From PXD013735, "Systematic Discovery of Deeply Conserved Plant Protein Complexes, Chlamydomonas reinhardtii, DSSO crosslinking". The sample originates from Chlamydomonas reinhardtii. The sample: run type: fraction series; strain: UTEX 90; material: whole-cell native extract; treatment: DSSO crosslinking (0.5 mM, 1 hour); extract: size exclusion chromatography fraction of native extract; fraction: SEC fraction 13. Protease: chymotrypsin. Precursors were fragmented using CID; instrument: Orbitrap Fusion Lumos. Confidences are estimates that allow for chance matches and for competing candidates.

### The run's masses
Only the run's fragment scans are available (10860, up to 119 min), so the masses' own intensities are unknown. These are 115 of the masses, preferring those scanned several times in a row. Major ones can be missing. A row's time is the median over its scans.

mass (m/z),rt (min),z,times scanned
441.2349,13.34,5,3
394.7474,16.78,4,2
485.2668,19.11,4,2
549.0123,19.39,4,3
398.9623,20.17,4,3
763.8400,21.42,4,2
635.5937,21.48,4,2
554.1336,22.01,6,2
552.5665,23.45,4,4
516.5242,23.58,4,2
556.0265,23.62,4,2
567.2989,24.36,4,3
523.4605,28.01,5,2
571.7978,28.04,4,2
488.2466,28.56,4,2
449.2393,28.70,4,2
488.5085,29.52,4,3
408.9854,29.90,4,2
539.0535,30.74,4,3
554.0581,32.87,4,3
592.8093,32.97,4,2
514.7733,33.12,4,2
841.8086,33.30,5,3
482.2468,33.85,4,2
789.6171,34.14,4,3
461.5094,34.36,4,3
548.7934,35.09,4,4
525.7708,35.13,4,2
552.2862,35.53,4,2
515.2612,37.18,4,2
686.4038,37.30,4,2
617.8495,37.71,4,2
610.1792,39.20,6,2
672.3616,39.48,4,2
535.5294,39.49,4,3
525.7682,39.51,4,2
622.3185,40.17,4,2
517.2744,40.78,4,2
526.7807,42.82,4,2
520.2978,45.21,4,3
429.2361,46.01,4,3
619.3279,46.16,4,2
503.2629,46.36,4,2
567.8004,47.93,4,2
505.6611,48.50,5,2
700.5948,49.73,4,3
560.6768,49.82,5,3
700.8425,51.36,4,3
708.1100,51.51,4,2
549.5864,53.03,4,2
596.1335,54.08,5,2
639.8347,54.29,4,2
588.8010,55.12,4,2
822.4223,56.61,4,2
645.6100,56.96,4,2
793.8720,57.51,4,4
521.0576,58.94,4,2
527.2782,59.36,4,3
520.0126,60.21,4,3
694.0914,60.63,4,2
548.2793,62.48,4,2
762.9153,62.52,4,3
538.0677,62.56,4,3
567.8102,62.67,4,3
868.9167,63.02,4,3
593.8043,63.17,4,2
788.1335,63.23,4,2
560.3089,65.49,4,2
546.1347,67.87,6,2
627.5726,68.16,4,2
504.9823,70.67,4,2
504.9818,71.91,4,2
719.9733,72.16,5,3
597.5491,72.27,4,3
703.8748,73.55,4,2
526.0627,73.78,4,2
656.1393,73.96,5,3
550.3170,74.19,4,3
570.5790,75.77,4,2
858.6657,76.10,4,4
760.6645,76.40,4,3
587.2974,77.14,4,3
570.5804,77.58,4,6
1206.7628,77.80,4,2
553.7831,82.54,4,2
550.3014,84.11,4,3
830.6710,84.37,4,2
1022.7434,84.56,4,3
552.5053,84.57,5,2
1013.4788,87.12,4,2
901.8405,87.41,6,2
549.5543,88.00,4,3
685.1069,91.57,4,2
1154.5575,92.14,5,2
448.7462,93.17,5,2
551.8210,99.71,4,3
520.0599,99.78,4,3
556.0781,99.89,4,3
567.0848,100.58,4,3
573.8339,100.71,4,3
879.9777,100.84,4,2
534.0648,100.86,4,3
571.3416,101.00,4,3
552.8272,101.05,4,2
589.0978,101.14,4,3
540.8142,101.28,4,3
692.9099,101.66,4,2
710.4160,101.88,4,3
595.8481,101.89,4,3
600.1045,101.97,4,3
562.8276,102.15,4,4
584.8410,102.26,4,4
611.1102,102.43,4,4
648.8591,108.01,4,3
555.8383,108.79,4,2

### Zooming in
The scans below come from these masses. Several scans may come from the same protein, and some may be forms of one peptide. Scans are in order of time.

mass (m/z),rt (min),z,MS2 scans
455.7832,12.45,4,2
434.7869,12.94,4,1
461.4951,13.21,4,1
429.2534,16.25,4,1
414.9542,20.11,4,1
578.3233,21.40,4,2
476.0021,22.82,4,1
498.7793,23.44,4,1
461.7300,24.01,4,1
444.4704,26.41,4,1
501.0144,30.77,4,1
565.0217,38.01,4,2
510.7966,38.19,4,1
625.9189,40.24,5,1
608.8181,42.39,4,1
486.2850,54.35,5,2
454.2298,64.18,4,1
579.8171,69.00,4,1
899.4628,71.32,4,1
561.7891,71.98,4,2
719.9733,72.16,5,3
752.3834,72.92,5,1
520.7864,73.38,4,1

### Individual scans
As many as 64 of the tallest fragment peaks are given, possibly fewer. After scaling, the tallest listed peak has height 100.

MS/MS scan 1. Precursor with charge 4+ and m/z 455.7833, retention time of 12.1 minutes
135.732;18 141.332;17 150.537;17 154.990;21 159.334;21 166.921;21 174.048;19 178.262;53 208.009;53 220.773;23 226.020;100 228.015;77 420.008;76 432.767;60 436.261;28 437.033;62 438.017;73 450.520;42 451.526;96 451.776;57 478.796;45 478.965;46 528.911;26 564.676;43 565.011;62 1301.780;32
Candidates, best first: no confident match

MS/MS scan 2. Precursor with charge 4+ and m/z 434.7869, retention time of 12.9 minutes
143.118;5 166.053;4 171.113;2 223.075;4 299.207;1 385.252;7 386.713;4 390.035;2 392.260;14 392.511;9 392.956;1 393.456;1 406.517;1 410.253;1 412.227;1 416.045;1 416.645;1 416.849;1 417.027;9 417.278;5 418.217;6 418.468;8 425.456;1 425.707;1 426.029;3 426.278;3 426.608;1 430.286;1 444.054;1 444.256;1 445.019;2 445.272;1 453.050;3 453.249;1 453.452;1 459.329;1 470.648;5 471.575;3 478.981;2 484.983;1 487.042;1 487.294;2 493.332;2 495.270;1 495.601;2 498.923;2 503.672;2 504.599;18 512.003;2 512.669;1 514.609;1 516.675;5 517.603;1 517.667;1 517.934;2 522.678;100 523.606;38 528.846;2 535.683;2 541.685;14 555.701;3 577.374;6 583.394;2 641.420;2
Candidates, best first:
1. AVGVKKPAAKGAAKKKAL - near certain, 99%
From: Large ribosomal subunit protein eL22 (CHLRE_07g357850v5, A8JI94)
Assignments: {"522.678": "y16 3+", "392.260": "y16 4+", "392.511": "y16 4+ M+1", "417.027": "y17 4+", "385.252": "y12 3+", "577.374": "y12 2+", "417.278": "y17 4+ M+1", "470.648": "y14 3+", "143.118": "a2", "555.701": "y17 3+", "641.420": "y13 2+", "171.113": "b2", "512.003": "b16 3+", "503.672": "y15 3+", "493.332": "y10 2+", "583.394": "b6", "535.683": "b17 3+", "528.846": "y11 2+", "459.329": "y4", "430.286": "precursor-H2O 4+", "426.608": "b14 3+"}

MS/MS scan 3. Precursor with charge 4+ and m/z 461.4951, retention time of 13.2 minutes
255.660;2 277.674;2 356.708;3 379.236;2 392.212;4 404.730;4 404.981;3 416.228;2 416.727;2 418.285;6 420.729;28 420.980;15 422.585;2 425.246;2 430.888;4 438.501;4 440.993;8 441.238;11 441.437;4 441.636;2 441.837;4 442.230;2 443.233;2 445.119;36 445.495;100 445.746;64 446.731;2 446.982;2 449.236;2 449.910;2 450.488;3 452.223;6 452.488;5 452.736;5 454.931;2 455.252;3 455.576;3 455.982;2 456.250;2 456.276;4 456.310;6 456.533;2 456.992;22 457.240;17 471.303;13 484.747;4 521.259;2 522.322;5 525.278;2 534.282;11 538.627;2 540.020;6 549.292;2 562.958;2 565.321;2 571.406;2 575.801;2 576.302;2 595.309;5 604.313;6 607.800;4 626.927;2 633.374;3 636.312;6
Candidates, best first:
1. RVSKTGM[+15.9949]VSRTQSRAY - near certain, 99%
From: 3-carboxymuconate cyclase (CHLRE_06g265300v5, A0A2K3DMY6)
Assignments: {"445.495": "precursor-CH4SO 4+", "445.746": "precursor-CH4SO 4+ M+1", "456.992": "precursor-H2O 4+", "457.240": "precursor-NH3 4+", "471.303": "b4", "534.282": "y9 2+", "636.312": "y11 2+", "604.313": "y11-CH4SO 2+", "607.800": "y10 2+", "484.747": "y8 2+", "576.302": "y10-CH4SO 2+ M+1", "449.910": "b12 3+", "277.674": "b5-H2O 2+", "525.278": "y9-H2O 2+", "562.958": "y15 3+", "575.801": "y10-CH4SO 2+"}

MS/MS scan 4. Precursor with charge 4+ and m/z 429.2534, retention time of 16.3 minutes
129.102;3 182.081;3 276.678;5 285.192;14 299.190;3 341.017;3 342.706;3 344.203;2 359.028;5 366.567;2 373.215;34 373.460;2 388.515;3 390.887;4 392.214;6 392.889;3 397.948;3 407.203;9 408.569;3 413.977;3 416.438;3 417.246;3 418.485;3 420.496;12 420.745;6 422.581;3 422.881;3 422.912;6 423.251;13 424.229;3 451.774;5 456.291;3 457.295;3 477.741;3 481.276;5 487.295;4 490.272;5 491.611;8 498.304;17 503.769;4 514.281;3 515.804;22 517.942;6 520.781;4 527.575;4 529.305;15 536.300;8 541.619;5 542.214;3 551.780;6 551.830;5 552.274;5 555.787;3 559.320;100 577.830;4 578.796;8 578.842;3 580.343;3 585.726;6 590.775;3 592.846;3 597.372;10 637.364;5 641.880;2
Candidates, best first:
1. KIAQGVSGAVKDKGSIR - near certain, 99%
From: Inosine-5'-monophosphate dehydrogenase (CHLRE_14g614300v5, A8JAP7)
Assignments: {"559.320": "y11 2+", "373.215": "y11 3+", "515.804": "y10 2+", "498.304": "b5", "529.305": "y16 3+", "597.372": "b6", "491.611": "y15 3+", "481.276": "b5-NH3", "451.774": "y8 2+", "637.364": "y13 2+", "577.830": "b12 2+", "487.295": "y9 2+", "580.343": "b6-NH3", "342.706": "b7 2+", "299.190": "b6 2+", "344.203": "y10 3+", "641.880": "b13 2+"}

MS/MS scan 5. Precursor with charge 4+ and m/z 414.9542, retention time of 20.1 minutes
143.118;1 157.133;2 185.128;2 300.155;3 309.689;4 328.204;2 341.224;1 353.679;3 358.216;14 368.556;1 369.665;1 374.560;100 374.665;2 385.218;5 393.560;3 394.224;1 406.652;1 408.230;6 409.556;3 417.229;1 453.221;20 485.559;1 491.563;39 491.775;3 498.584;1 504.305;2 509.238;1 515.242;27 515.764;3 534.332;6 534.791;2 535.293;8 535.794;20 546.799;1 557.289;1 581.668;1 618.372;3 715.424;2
Candidates, best first:
1. LADIRPNEDHGKEY - likely, 75%
From: Dynein, 70 kDa intermediate chain, flagellar outer arm (ODA6, P27766), if the peptide is right
Assignments: {"491.563": "y12 3+", "515.242": "y13 3+", "453.221": "y11 3+", "385.218": "DIR internal", "300.155": "b3", "185.128": "b2", "157.133": "a2", "374.665": "y6 2+"}

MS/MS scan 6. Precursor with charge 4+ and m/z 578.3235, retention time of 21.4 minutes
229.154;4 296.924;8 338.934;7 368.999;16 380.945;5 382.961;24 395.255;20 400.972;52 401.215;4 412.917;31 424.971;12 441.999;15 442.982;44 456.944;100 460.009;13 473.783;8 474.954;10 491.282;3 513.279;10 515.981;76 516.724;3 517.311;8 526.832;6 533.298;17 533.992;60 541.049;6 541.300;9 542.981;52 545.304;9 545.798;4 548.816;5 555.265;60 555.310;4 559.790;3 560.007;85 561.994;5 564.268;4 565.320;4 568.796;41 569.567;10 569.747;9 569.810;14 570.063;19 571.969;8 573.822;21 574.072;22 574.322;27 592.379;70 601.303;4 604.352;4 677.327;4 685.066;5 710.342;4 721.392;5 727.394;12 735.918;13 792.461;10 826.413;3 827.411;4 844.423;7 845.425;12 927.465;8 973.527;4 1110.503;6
Candidates, best first:
1. QENKVQIGDDPKVKRSVEKL - toss-up, 60%
From: Elongation factor 3 (CHLRE_04g222700v5, A8ISZ1), if the peptide is right
Assignments: {"592.379": "y10 2+", "555.265": "b10-H2O 2+", "574.322": "precursor-NH3 4+ M+1", "574.072": "precursor-NH3 4+", "573.822": "precursor-H2O 4+", "395.255": "y10 3+", "735.918": "y13 2+", "792.461": "y14 2+", "1110.503": "b10-NH3", "685.066": "y18 3+", "710.342": "b6-NH3", "604.352": "y16 3+", "564.268": "b10 2+"}

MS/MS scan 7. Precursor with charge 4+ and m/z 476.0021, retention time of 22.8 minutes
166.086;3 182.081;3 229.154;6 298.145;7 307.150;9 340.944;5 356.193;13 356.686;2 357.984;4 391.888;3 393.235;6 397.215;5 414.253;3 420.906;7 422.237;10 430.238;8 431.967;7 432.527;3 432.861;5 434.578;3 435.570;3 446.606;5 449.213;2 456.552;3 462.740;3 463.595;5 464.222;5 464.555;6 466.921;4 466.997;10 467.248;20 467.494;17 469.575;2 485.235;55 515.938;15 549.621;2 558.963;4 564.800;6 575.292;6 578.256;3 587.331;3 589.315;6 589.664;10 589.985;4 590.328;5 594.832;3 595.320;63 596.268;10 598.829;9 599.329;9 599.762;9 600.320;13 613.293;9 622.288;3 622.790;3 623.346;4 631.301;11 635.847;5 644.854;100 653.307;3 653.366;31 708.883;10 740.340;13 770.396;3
Candidates, best first:
1. IIRSINHPEEVQETVH - very likely, 90%
From: Elongation factor 3 (CHLRE_04g222700v5, A8ISZ1)
Assignments: {"644.854": "b11 2+", "595.320": "b10 2+", "485.235": "y4", "515.938": "b13 3+", "356.193": "y3", "596.268": "y5-NH3", "708.883": "b12 2+", "613.293": "y5", "307.150": "y5 2+", "430.238": "b11 3+", "298.145": "y5-H2O 2+", "397.215": "b10 3+", "635.847": "b11-H2O 2+", "356.686": "y6 2+", "549.621": "b14 3+"}

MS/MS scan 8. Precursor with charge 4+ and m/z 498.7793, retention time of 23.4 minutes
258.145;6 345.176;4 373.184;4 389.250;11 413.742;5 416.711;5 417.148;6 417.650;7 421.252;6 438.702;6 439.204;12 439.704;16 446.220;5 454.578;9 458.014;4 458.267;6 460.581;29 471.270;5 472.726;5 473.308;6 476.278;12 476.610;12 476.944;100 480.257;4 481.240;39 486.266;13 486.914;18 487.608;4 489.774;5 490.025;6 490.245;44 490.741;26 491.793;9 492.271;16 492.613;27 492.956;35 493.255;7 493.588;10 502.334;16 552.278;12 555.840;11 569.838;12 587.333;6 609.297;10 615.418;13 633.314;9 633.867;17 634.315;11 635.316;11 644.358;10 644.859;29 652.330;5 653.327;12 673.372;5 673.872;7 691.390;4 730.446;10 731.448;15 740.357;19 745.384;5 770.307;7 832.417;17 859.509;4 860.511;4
Candidates, best first:
1. RRVVATEVAKSSVEAARY - toss-up, 60%
From: tRNA (uracil(54)-C(5))-methyltransferase (CHLRE_01g021150v5, A0A2K3E624), if the peptide is right
Assignments: {"633.867": "b12-H2O 2+", "555.840": "b10 2+", "609.297": "y5", "491.793": "b9 2+", "480.257": "y4"}

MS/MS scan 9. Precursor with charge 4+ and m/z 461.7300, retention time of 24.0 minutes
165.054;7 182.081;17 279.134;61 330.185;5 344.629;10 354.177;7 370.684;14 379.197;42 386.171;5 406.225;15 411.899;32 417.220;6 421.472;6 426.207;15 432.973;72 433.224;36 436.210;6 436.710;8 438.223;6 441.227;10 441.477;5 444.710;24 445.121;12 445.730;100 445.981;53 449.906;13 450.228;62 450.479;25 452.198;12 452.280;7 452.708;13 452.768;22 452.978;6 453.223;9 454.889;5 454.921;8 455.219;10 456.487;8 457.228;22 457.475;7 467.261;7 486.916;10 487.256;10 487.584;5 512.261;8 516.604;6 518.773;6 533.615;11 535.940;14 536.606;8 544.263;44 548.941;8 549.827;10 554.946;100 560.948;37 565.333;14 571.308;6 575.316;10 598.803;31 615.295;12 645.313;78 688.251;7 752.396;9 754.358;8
Candidates, best first:
1. DARGSKLM[+15.9949]PDKKDFGY - very likely, 90%
From: Photosystem I P700 chlorophyll a apoprotein A2 (psaB, P09144)
Assignments: {"554.946": "b15 3+", "445.730": "precursor-CH4SO 4+", "432.973": "y15 4+", "445.981": "precursor-CH4SO 4+ M+1", "544.263": "b10 2+", "379.197": "y6 2+", "433.224": "y15 4+ M+1", "457.228": "precursor-H2O 4+", "182.081": "y1", "370.684": "y6-NH3 2+", "535.940": "b14 3+", "615.295": "y10 2+", "486.916": "b13 3+", "436.710": "y7 2+", "457.475": "precursor-NH3 4+", "438.223": "b8 2+", "386.171": "y3"}

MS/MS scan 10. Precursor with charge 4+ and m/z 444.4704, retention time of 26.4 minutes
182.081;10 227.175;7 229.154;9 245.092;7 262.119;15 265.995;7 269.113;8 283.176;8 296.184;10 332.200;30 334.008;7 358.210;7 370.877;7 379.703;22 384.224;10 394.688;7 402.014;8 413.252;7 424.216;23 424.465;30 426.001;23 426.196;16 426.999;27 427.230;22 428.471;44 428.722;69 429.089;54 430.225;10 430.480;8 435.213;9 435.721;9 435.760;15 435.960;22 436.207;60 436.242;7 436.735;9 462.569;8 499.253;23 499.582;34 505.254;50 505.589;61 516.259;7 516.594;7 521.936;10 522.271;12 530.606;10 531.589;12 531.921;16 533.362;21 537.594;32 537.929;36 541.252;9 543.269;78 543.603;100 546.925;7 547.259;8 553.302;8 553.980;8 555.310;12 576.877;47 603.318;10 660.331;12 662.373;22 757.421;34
Candidates, best first:
1. FNQM[+15.9949]EDM[+15.9949]KGKIRVF - toss-up, 40%
From: Uncharacterized protein (CHLRE_06g278125v5, A0A2K3DNX1), if the peptide is right
Assignments: {"543.603": "y13 3+ M+1", "543.269": "y13 3+", "428.722": "precursor-CH4SO 4+ M+1", "505.589": "y12 3+ M+1", "505.254": "y12 3+", "428.471": "precursor-CH4SO 4+", "332.200": "y8 3+", "262.119": "b2", "555.310": "y9 2+", "462.569": "y11 3+", "245.092": "b2-NH3"}

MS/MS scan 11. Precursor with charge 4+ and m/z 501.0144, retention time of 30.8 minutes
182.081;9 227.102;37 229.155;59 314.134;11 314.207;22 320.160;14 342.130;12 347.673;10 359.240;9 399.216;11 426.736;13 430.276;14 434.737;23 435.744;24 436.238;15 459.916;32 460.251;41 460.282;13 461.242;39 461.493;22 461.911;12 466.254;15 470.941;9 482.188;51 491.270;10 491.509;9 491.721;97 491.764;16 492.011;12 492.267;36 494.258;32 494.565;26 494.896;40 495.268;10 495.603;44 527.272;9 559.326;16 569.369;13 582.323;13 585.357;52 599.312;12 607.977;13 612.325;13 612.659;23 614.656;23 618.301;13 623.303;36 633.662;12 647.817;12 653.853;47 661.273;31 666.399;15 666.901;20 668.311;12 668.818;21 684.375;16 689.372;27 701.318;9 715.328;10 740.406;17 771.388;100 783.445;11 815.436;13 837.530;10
Candidates, best first:
1. VLPKPIKGGDGDEAEAKEF picked at isotope +1 - toss-up, 60%
From: H/ACA ribonucleoprotein complex subunit 2 (CHLRE_16g690500v5, A8JB67), if the peptide is right
Assignments: {"653.853": "b13 2+", "460.251": "b14 3+ M+1", "623.303": "y5", "494.258": "y4", "459.916": "b14 3+", "689.372": "b14 2+", "612.659": "b18 3+ M+1", "436.238": "b13 3+", "612.325": "b18 3+", "347.673": "y6 2+"}

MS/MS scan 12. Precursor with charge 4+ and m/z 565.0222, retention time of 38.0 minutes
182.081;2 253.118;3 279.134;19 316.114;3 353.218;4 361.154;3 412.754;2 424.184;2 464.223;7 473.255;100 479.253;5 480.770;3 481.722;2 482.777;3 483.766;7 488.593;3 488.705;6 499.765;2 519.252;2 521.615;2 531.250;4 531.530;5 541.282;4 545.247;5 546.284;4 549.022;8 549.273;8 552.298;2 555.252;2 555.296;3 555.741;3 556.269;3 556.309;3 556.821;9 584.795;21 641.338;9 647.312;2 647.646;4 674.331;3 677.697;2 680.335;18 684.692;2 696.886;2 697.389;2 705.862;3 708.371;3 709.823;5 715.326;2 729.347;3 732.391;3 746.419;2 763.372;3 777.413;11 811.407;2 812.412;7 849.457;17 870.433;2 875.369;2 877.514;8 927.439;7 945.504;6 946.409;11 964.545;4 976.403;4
Candidates, best first:
1. AM[+15.9949]VREEDELSDGSKTAVEKF - very likely, 90%
From: Sec-independent protein translocase protein TatC (CHLRE_03g145887v5, A0A2K3DVD4)
Assignments: {"584.795": "y11 2+", "680.335": "y18 3+", "641.338": "y12 2+", "549.273": "precursor-CH4SO 4+ M+1", "549.022": "precursor-CH4SO 4+", "483.766": "y9 2+", "488.705": "b8 2+", "545.247": "b9 2+", "976.403": "b8", "541.282": "y10 2+", "647.646": "y17 3+ M+1", "705.862": "y13 2+", "763.372": "y14 2+", "729.347": "y19 3+", "647.312": "y17 3+", "424.184": "b7 2+"}

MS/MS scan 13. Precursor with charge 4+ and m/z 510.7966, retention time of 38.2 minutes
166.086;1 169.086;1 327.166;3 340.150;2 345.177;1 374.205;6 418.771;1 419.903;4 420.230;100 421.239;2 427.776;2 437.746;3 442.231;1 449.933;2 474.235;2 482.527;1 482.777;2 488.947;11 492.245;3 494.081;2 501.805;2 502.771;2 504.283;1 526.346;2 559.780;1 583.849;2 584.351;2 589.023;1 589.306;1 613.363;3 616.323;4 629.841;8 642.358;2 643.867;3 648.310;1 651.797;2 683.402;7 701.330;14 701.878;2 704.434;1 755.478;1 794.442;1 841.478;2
Candidates, best first:
1. GRAIKLGIIEDTTNRNRL - toss-up, 60%
From: Heat shock protein 90B (HSP90B, A0A220IUF1), if the peptide is right
Assignments: {"616.323": "y10 2+", "437.746": "y7 2+", "584.351": "b11 2+ M+1", "583.849": "b11 2+", "526.346": "b5", "559.780": "y9 2+"}

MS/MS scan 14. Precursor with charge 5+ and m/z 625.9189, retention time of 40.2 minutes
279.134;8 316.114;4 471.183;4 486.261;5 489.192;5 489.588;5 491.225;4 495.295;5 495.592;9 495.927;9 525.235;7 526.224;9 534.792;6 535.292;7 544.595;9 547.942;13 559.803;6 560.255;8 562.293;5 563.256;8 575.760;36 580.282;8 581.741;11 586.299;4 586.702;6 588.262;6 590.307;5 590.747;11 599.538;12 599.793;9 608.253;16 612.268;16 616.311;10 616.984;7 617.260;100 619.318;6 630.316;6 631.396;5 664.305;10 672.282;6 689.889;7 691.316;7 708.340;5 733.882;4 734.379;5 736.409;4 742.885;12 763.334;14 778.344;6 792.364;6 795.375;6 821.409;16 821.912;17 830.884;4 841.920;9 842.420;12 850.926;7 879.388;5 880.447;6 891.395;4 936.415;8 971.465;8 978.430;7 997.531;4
Candidates, best first:
1. EC[+57.0215]RKAVGAKQAGVEPVADEHILLDDNKY - toss-up, 60%
From: Uncharacterized protein (CHLRE_06g278125v5, A0A2K3DNX1), if the peptide is right
Assignments: {"821.912": "y14 2+ M+1", "821.409": "y14 2+", "547.942": "y14 3+", "742.885": "b14 2+", "495.927": "b14 3+ M+1", "495.592": "b14 3+", "630.316": "y10 2+", "880.447": "y7", "734.379": "b14-H2O 2+ M+1", "733.882": "b14-H2O 2+"}

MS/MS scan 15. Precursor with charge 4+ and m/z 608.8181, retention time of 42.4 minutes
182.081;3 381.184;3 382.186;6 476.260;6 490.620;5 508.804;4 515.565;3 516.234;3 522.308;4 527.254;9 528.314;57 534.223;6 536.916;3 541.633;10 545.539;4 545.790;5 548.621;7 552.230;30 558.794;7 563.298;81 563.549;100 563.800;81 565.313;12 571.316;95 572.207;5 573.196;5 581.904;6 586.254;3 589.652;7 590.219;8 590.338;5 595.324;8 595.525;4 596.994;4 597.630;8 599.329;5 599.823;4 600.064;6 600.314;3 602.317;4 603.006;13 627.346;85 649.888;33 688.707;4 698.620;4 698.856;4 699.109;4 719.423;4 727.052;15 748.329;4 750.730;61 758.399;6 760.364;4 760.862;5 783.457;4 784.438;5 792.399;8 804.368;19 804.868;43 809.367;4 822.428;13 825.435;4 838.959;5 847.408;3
Candidates, best first:
1. RRAQSAVPSRGPYPVGSLPSDAY picked at isotope +1 - likely, 70%
From: FAD-binding domain-containing protein (CHLRE_16g690431v5, A8JAG1), if the peptide is right
Assignments: {"627.346": "b18 3+", "750.730": "b22 3+", "552.230": "y5", "727.052": "b21 3+", "541.633": "b15 3+", "589.652": "b17 3+", "534.223": "y5-H2O", "476.260": "b13 3+", "688.707": "b20 3+", "809.367": "y8", "182.081": "y1"}

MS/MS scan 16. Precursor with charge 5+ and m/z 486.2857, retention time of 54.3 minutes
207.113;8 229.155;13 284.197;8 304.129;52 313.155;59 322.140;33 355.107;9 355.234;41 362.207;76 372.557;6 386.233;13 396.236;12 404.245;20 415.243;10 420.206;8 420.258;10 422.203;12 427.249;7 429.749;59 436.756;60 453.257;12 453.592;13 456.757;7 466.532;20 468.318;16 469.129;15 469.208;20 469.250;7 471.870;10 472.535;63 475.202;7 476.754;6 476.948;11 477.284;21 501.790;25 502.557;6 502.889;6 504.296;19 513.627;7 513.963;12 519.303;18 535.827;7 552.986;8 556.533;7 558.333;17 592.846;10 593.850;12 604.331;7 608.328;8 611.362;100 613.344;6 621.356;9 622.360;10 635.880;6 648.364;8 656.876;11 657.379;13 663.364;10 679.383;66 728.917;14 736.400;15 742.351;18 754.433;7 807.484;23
Candidates, best first:
1. IKAAHPGLDVIAGNVVTGAQARRL - very likely, 90%
From: Inosine-5'-monophosphate dehydrogenase (CHLRE_14g614300v5, A8JAP7)
Assignments: {"679.383": "b14 2+", "436.756": "y8 2+", "501.790": "b10 2+", "477.284": "y9-H2O 2+", "504.296": "b5-NH3", "519.303": "b16 3+", "558.333": "b11 2+", "728.917": "b15 2+", "453.592": "b14 3+ M+1", "386.233": "y7 2+", "657.379": "b7-H2O", "396.236": "b12 3+", "593.850": "b12 2+", "453.257": "b14 3+", "656.876": "y13 2+", "592.846": "y11 2+", "415.243": "b13 3+", "622.360": "b13 2+", "621.356": "y12 2+", "648.364": "y13-NH3 2+", "552.986": "b17 3+", "284.197": "VIA internal", "754.433": "y7-NH3", "535.827": "y10 2+", "372.557": "b11 3+"}

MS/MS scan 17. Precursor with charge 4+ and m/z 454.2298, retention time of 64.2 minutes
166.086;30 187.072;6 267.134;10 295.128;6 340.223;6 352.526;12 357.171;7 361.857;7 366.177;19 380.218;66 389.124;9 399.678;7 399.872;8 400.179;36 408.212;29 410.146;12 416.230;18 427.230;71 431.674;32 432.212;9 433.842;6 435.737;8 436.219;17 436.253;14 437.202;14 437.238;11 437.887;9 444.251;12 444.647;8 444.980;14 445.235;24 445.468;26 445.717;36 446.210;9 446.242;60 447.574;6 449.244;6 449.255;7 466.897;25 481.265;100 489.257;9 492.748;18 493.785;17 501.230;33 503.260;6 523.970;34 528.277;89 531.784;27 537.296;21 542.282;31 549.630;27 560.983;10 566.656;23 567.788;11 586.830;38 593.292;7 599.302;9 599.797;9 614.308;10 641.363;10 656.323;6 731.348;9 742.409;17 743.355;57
Candidates, best first:
1. GAGHKGLFDTVNNSLHF - very likely, 90%
From: Photosystem I P700 chlorophyll a apoprotein A2 (psaB, P09144)
Assignments: {"542.282": "b11 2+", "166.086": "y1", "466.897": "b14 3+", "366.177": "y6 2+", "492.748": "b10 2+", "416.230": "y3", "731.348": "y6", "599.302": "b12 2+", "437.887": "b13 3+", "399.872": "b12 3+", "357.171": "y6-H2O 2+", "361.857": "b11 3+", "656.323": "b13 2+", "503.260": "y4"}

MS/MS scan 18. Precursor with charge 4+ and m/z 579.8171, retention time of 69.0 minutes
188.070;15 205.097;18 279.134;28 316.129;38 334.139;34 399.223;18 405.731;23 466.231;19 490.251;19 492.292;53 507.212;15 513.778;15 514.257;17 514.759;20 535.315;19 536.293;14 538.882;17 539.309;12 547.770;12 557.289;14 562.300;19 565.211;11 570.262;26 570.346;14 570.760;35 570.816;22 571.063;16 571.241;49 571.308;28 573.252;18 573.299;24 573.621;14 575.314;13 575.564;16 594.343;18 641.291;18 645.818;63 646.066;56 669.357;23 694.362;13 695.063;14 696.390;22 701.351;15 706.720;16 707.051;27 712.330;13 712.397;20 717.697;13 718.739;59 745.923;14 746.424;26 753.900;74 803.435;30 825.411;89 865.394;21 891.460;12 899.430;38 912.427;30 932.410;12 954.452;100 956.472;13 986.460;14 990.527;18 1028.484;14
Candidates, best first:
1. RAIANGQVDGFPPKDVLRTVY - toss-up, 40%
From: Elongation factor 3 (CHLRE_04g222700v5, A8ISZ1), if the peptide is right
Assignments: {"753.900": "y13 2+", "803.435": "y14 2+", "405.731": "b8 2+", "696.390": "y12 2+", "712.397": "b20 3+", "594.343": "y10 2+", "575.564": "precursor-NH3 4+", "575.314": "precursor-H2O 4+", "694.362": "b7-NH3"}

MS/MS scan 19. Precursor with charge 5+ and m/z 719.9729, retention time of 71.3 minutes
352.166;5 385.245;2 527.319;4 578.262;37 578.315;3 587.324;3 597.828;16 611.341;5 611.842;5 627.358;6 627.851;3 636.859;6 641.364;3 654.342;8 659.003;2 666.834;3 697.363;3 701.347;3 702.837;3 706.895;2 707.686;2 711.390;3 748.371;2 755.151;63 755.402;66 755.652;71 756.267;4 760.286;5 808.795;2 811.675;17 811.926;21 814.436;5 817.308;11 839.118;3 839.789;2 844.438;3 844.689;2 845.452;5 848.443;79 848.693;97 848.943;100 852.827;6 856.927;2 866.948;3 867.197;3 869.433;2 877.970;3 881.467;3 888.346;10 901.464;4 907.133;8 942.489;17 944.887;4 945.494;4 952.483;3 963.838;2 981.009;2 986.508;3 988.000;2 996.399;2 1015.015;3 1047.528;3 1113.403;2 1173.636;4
Candidates, best first:
1. VERSEIVVGSKEVPPKEGEPTGDDAIKGIPEFW picked at isotope +1 - toss-up, 60%
From: Uncharacterized protein (CHLRE_09g416350v5, A8J513), if the peptide is right
Assignments: {"578.262": "y4", "907.133": "b26 3+", "352.166": "y2", "697.363": "b6-NH3", "706.895": "b13 2+", "869.433": "b25 3+", "748.371": "y6"}

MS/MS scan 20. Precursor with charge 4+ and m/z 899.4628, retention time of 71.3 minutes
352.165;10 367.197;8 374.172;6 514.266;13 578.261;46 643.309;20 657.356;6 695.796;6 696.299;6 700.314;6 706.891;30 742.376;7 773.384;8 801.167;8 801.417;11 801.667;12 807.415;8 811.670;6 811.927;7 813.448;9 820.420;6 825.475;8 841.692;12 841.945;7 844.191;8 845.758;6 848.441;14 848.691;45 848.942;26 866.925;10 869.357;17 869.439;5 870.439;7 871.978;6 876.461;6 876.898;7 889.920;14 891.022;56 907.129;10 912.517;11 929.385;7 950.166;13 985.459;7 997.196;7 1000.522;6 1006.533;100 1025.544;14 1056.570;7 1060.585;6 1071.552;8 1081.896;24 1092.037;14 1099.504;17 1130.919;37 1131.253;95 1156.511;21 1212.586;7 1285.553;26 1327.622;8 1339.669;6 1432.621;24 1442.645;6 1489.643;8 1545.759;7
Candidates, best first:
1. VERSEIVVGSKEVPPKEGEPTGDDAIKGIPEFW - very likely, 90%
From: Uncharacterized protein (CHLRE_09g416350v5, A8J513)
Assignments: {"1006.533": "b29 3+", "1131.253": "b32 3+ M+1", "578.261": "y4", "1130.919": "b32 3+", "706.891": "b13 2+", "1081.896": "b31 3+", "1092.037": "y20 2+", "1025.544": "b19 2+", "912.517": "b8", "352.165": "y2", "907.129": "b26 3+", "813.448": "b7", "773.384": "y14 2+", "807.415": "b23 3+", "1545.759": "y14", "1056.570": "b10", "845.758": "b24 3+", "876.461": "y7", "657.356": "b12 2+", "1060.585": "y9", "374.172": "PEF internal", "869.439": "b25 3+"}

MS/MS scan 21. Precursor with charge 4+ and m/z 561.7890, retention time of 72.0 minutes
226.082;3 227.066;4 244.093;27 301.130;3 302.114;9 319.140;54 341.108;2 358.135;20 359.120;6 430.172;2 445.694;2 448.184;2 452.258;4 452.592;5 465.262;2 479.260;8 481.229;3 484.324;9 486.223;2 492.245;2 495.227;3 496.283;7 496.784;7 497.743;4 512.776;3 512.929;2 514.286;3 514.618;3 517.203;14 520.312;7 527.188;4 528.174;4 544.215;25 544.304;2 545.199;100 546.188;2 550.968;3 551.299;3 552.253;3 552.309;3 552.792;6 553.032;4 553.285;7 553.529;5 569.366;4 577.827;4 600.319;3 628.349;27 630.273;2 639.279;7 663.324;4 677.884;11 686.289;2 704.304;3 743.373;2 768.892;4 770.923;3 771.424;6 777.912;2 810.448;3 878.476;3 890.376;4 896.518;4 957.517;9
Candidates, best first:
1. QGNFEQWVTDPVHIRPIAH - very likely, 90%
From: Photosystem I P700 chlorophyll a apoprotein A2 (psaB, P09144)
Assignments: {"628.349": "y11 2+", "677.884": "y12 2+", "520.312": "y9 2+", "771.424": "y13 2+ M+1", "452.592": "y12 3+ M+1", "577.827": "y10 2+", "890.376": "b7", "452.258": "y12 3+", "704.304": "b6", "770.923": "y13 2+", "514.618": "y13 3+ M+1", "514.286": "y13 3+", "430.172": "b4-NH3", "686.289": "b6-H2O"}

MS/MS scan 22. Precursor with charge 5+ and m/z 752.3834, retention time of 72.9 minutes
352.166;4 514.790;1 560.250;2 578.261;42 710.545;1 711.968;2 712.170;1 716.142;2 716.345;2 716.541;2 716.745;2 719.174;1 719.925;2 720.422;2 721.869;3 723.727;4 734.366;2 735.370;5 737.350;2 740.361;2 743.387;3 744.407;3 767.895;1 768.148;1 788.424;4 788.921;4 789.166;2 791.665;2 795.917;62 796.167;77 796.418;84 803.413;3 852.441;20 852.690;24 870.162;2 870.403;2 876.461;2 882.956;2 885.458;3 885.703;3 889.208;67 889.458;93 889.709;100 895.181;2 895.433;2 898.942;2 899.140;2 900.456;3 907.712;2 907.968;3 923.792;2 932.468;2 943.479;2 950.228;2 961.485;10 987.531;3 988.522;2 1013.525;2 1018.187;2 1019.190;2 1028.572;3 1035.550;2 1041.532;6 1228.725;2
Relative to scan 20, this peptide measures about 163.06 Da heavier. Recurring here: scan 20's y2, y4 and y7. Shifted by that mass, divided by the ion's charge: that scan's b13 2+ to 788.424 (b14 2+ here), b25 3+ to 923.792 (b26 3+ here), b26 3+ to 961.485 (b27 3+ here).
Candidates, best first:
1. YVERSEIVVGSKEVPPKEGEPTGDDAIKGIPEFW - toss-up, 60%
From: Uncharacterized protein (CHLRE_09g416350v5, A8J513), if the peptide is right
Assignments: {"578.261": "y4", "961.485": "b27 3+", "788.921": "b14 2+ M+1", "352.166": "y2", "788.424": "b14 2+", "876.461": "y7", "923.792": "b26 3+", "716.345": "y13-NH3 2+", "560.250": "y4-H2O"}

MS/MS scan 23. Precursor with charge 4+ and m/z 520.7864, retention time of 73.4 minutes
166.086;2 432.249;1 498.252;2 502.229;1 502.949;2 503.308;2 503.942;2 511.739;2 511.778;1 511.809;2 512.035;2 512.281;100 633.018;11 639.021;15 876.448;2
Candidates, best first: no confident match

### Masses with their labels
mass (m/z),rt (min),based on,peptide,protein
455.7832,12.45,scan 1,no label,-
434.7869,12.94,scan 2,AVGVKKPAAKGAAKKKAL,Large ribosomal subunit protein eL22 (A8JI94)
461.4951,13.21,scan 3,RVSKTGM[+15.9949]VSRTQSRAY,3-carboxymuconate cyclase (A0A2K3DMY6)
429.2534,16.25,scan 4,KIAQGVSGAVKDKGSIR,Inosine-5'-monophosphate dehydrogenase (A8JAP7)
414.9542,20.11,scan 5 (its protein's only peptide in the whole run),LADIRPNEDHGKEY (uncertain),"ODA6, if the peptide is right (rests on one peptide)"
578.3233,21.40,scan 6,QENKVQIGDDPKVKRSVEKL (uncertain),"Elongation factor 3 (A8ISZ1), if the peptide is right"
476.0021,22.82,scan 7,IIRSINHPEEVQETVH,Elongation factor 3 (A8ISZ1)
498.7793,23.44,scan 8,RRVVATEVAKSSVEAARY (uncertain),"tRNA (uracil(54)-C(5))-methyltransferase (A0A2K3E624), if the peptide is right"
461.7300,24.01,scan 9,DARGSKLM[+15.9949]PDKKDFGY,psaB
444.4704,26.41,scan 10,FNQM[+15.9949]EDM[+15.9949]KGKIRVF (only a guess),"Uncharacterized protein (A0A2K3DNX1), if the peptide is right"
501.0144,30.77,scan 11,VLPKPIKGGDGDEAEAKEF picked at isotope +1 (uncertain),"H/ACA ribonucleoprotein complex subunit 2 (A8JB67), if the peptide is right"
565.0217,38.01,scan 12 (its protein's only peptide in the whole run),AM[+15.9949]VREEDELSDGSKTAVEKF,Sec-independent protein translocase protein TatC (A0A2K3DVD4) (rests on one peptide)
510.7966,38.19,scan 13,GRAIKLGIIEDTTNRNRL (uncertain),"HSP90B, if the peptide is right"
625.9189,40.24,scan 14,EC[+57.0215]RKAVGAKQAGVEPVADEHILLDDNKY (uncertain),"Uncharacterized protein (A0A2K3DNX1), if the peptide is right"
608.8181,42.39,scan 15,RRAQSAVPSRGPYPVGSLPSDAY picked at isotope +1 (uncertain),"FAD-binding domain-containing protein (A8JAG1), if the peptide is right"
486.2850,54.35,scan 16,IKAAHPGLDVIAGNVVTGAQARRL,Inosine-5'-monophosphate dehydrogenase (A8JAP7)
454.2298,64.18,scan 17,GAGHKGLFDTVNNSLHF,psaB
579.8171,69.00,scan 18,RAIANGQVDGFPPKDVLRTVY (only a guess),"Elongation factor 3 (A8ISZ1), if the peptide is right"
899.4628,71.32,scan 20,VERSEIVVGSKEVPPKEGEPTGDDAIKGIPEFW,Uncharacterized protein (A8J513)
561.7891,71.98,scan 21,QGNFEQWVTDPVHIRPIAH,psaB
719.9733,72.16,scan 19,VERSEIVVGSKEVPPKEGEPTGDDAIKGIPEFW picked at isotope +1 (uncertain),"Uncharacterized protein (A8J513), if the peptide is right"
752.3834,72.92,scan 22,YVERSEIVVGSKEVPPKEGEPTGDDAIKGIPEFW (uncertain),"Uncharacterized protein (A8J513), if the peptide is right"
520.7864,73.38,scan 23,no label,-

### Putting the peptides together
- Scans 4 and 16: 2 peptides of Inosine-5'-monophosphate dehydrogenase (CHLRE_14g614300v5, A8JAP7). These scans cover residues 285-308 and 431-447 of its 507 residues.
- Scans 9, 17 and 21: 3 peptides of Photosystem I P700 chlorophyll a apoprotein A2 (psaB, P09144). These scans cover residues 72-90, 317-333 and 541-556 of its 735 residues.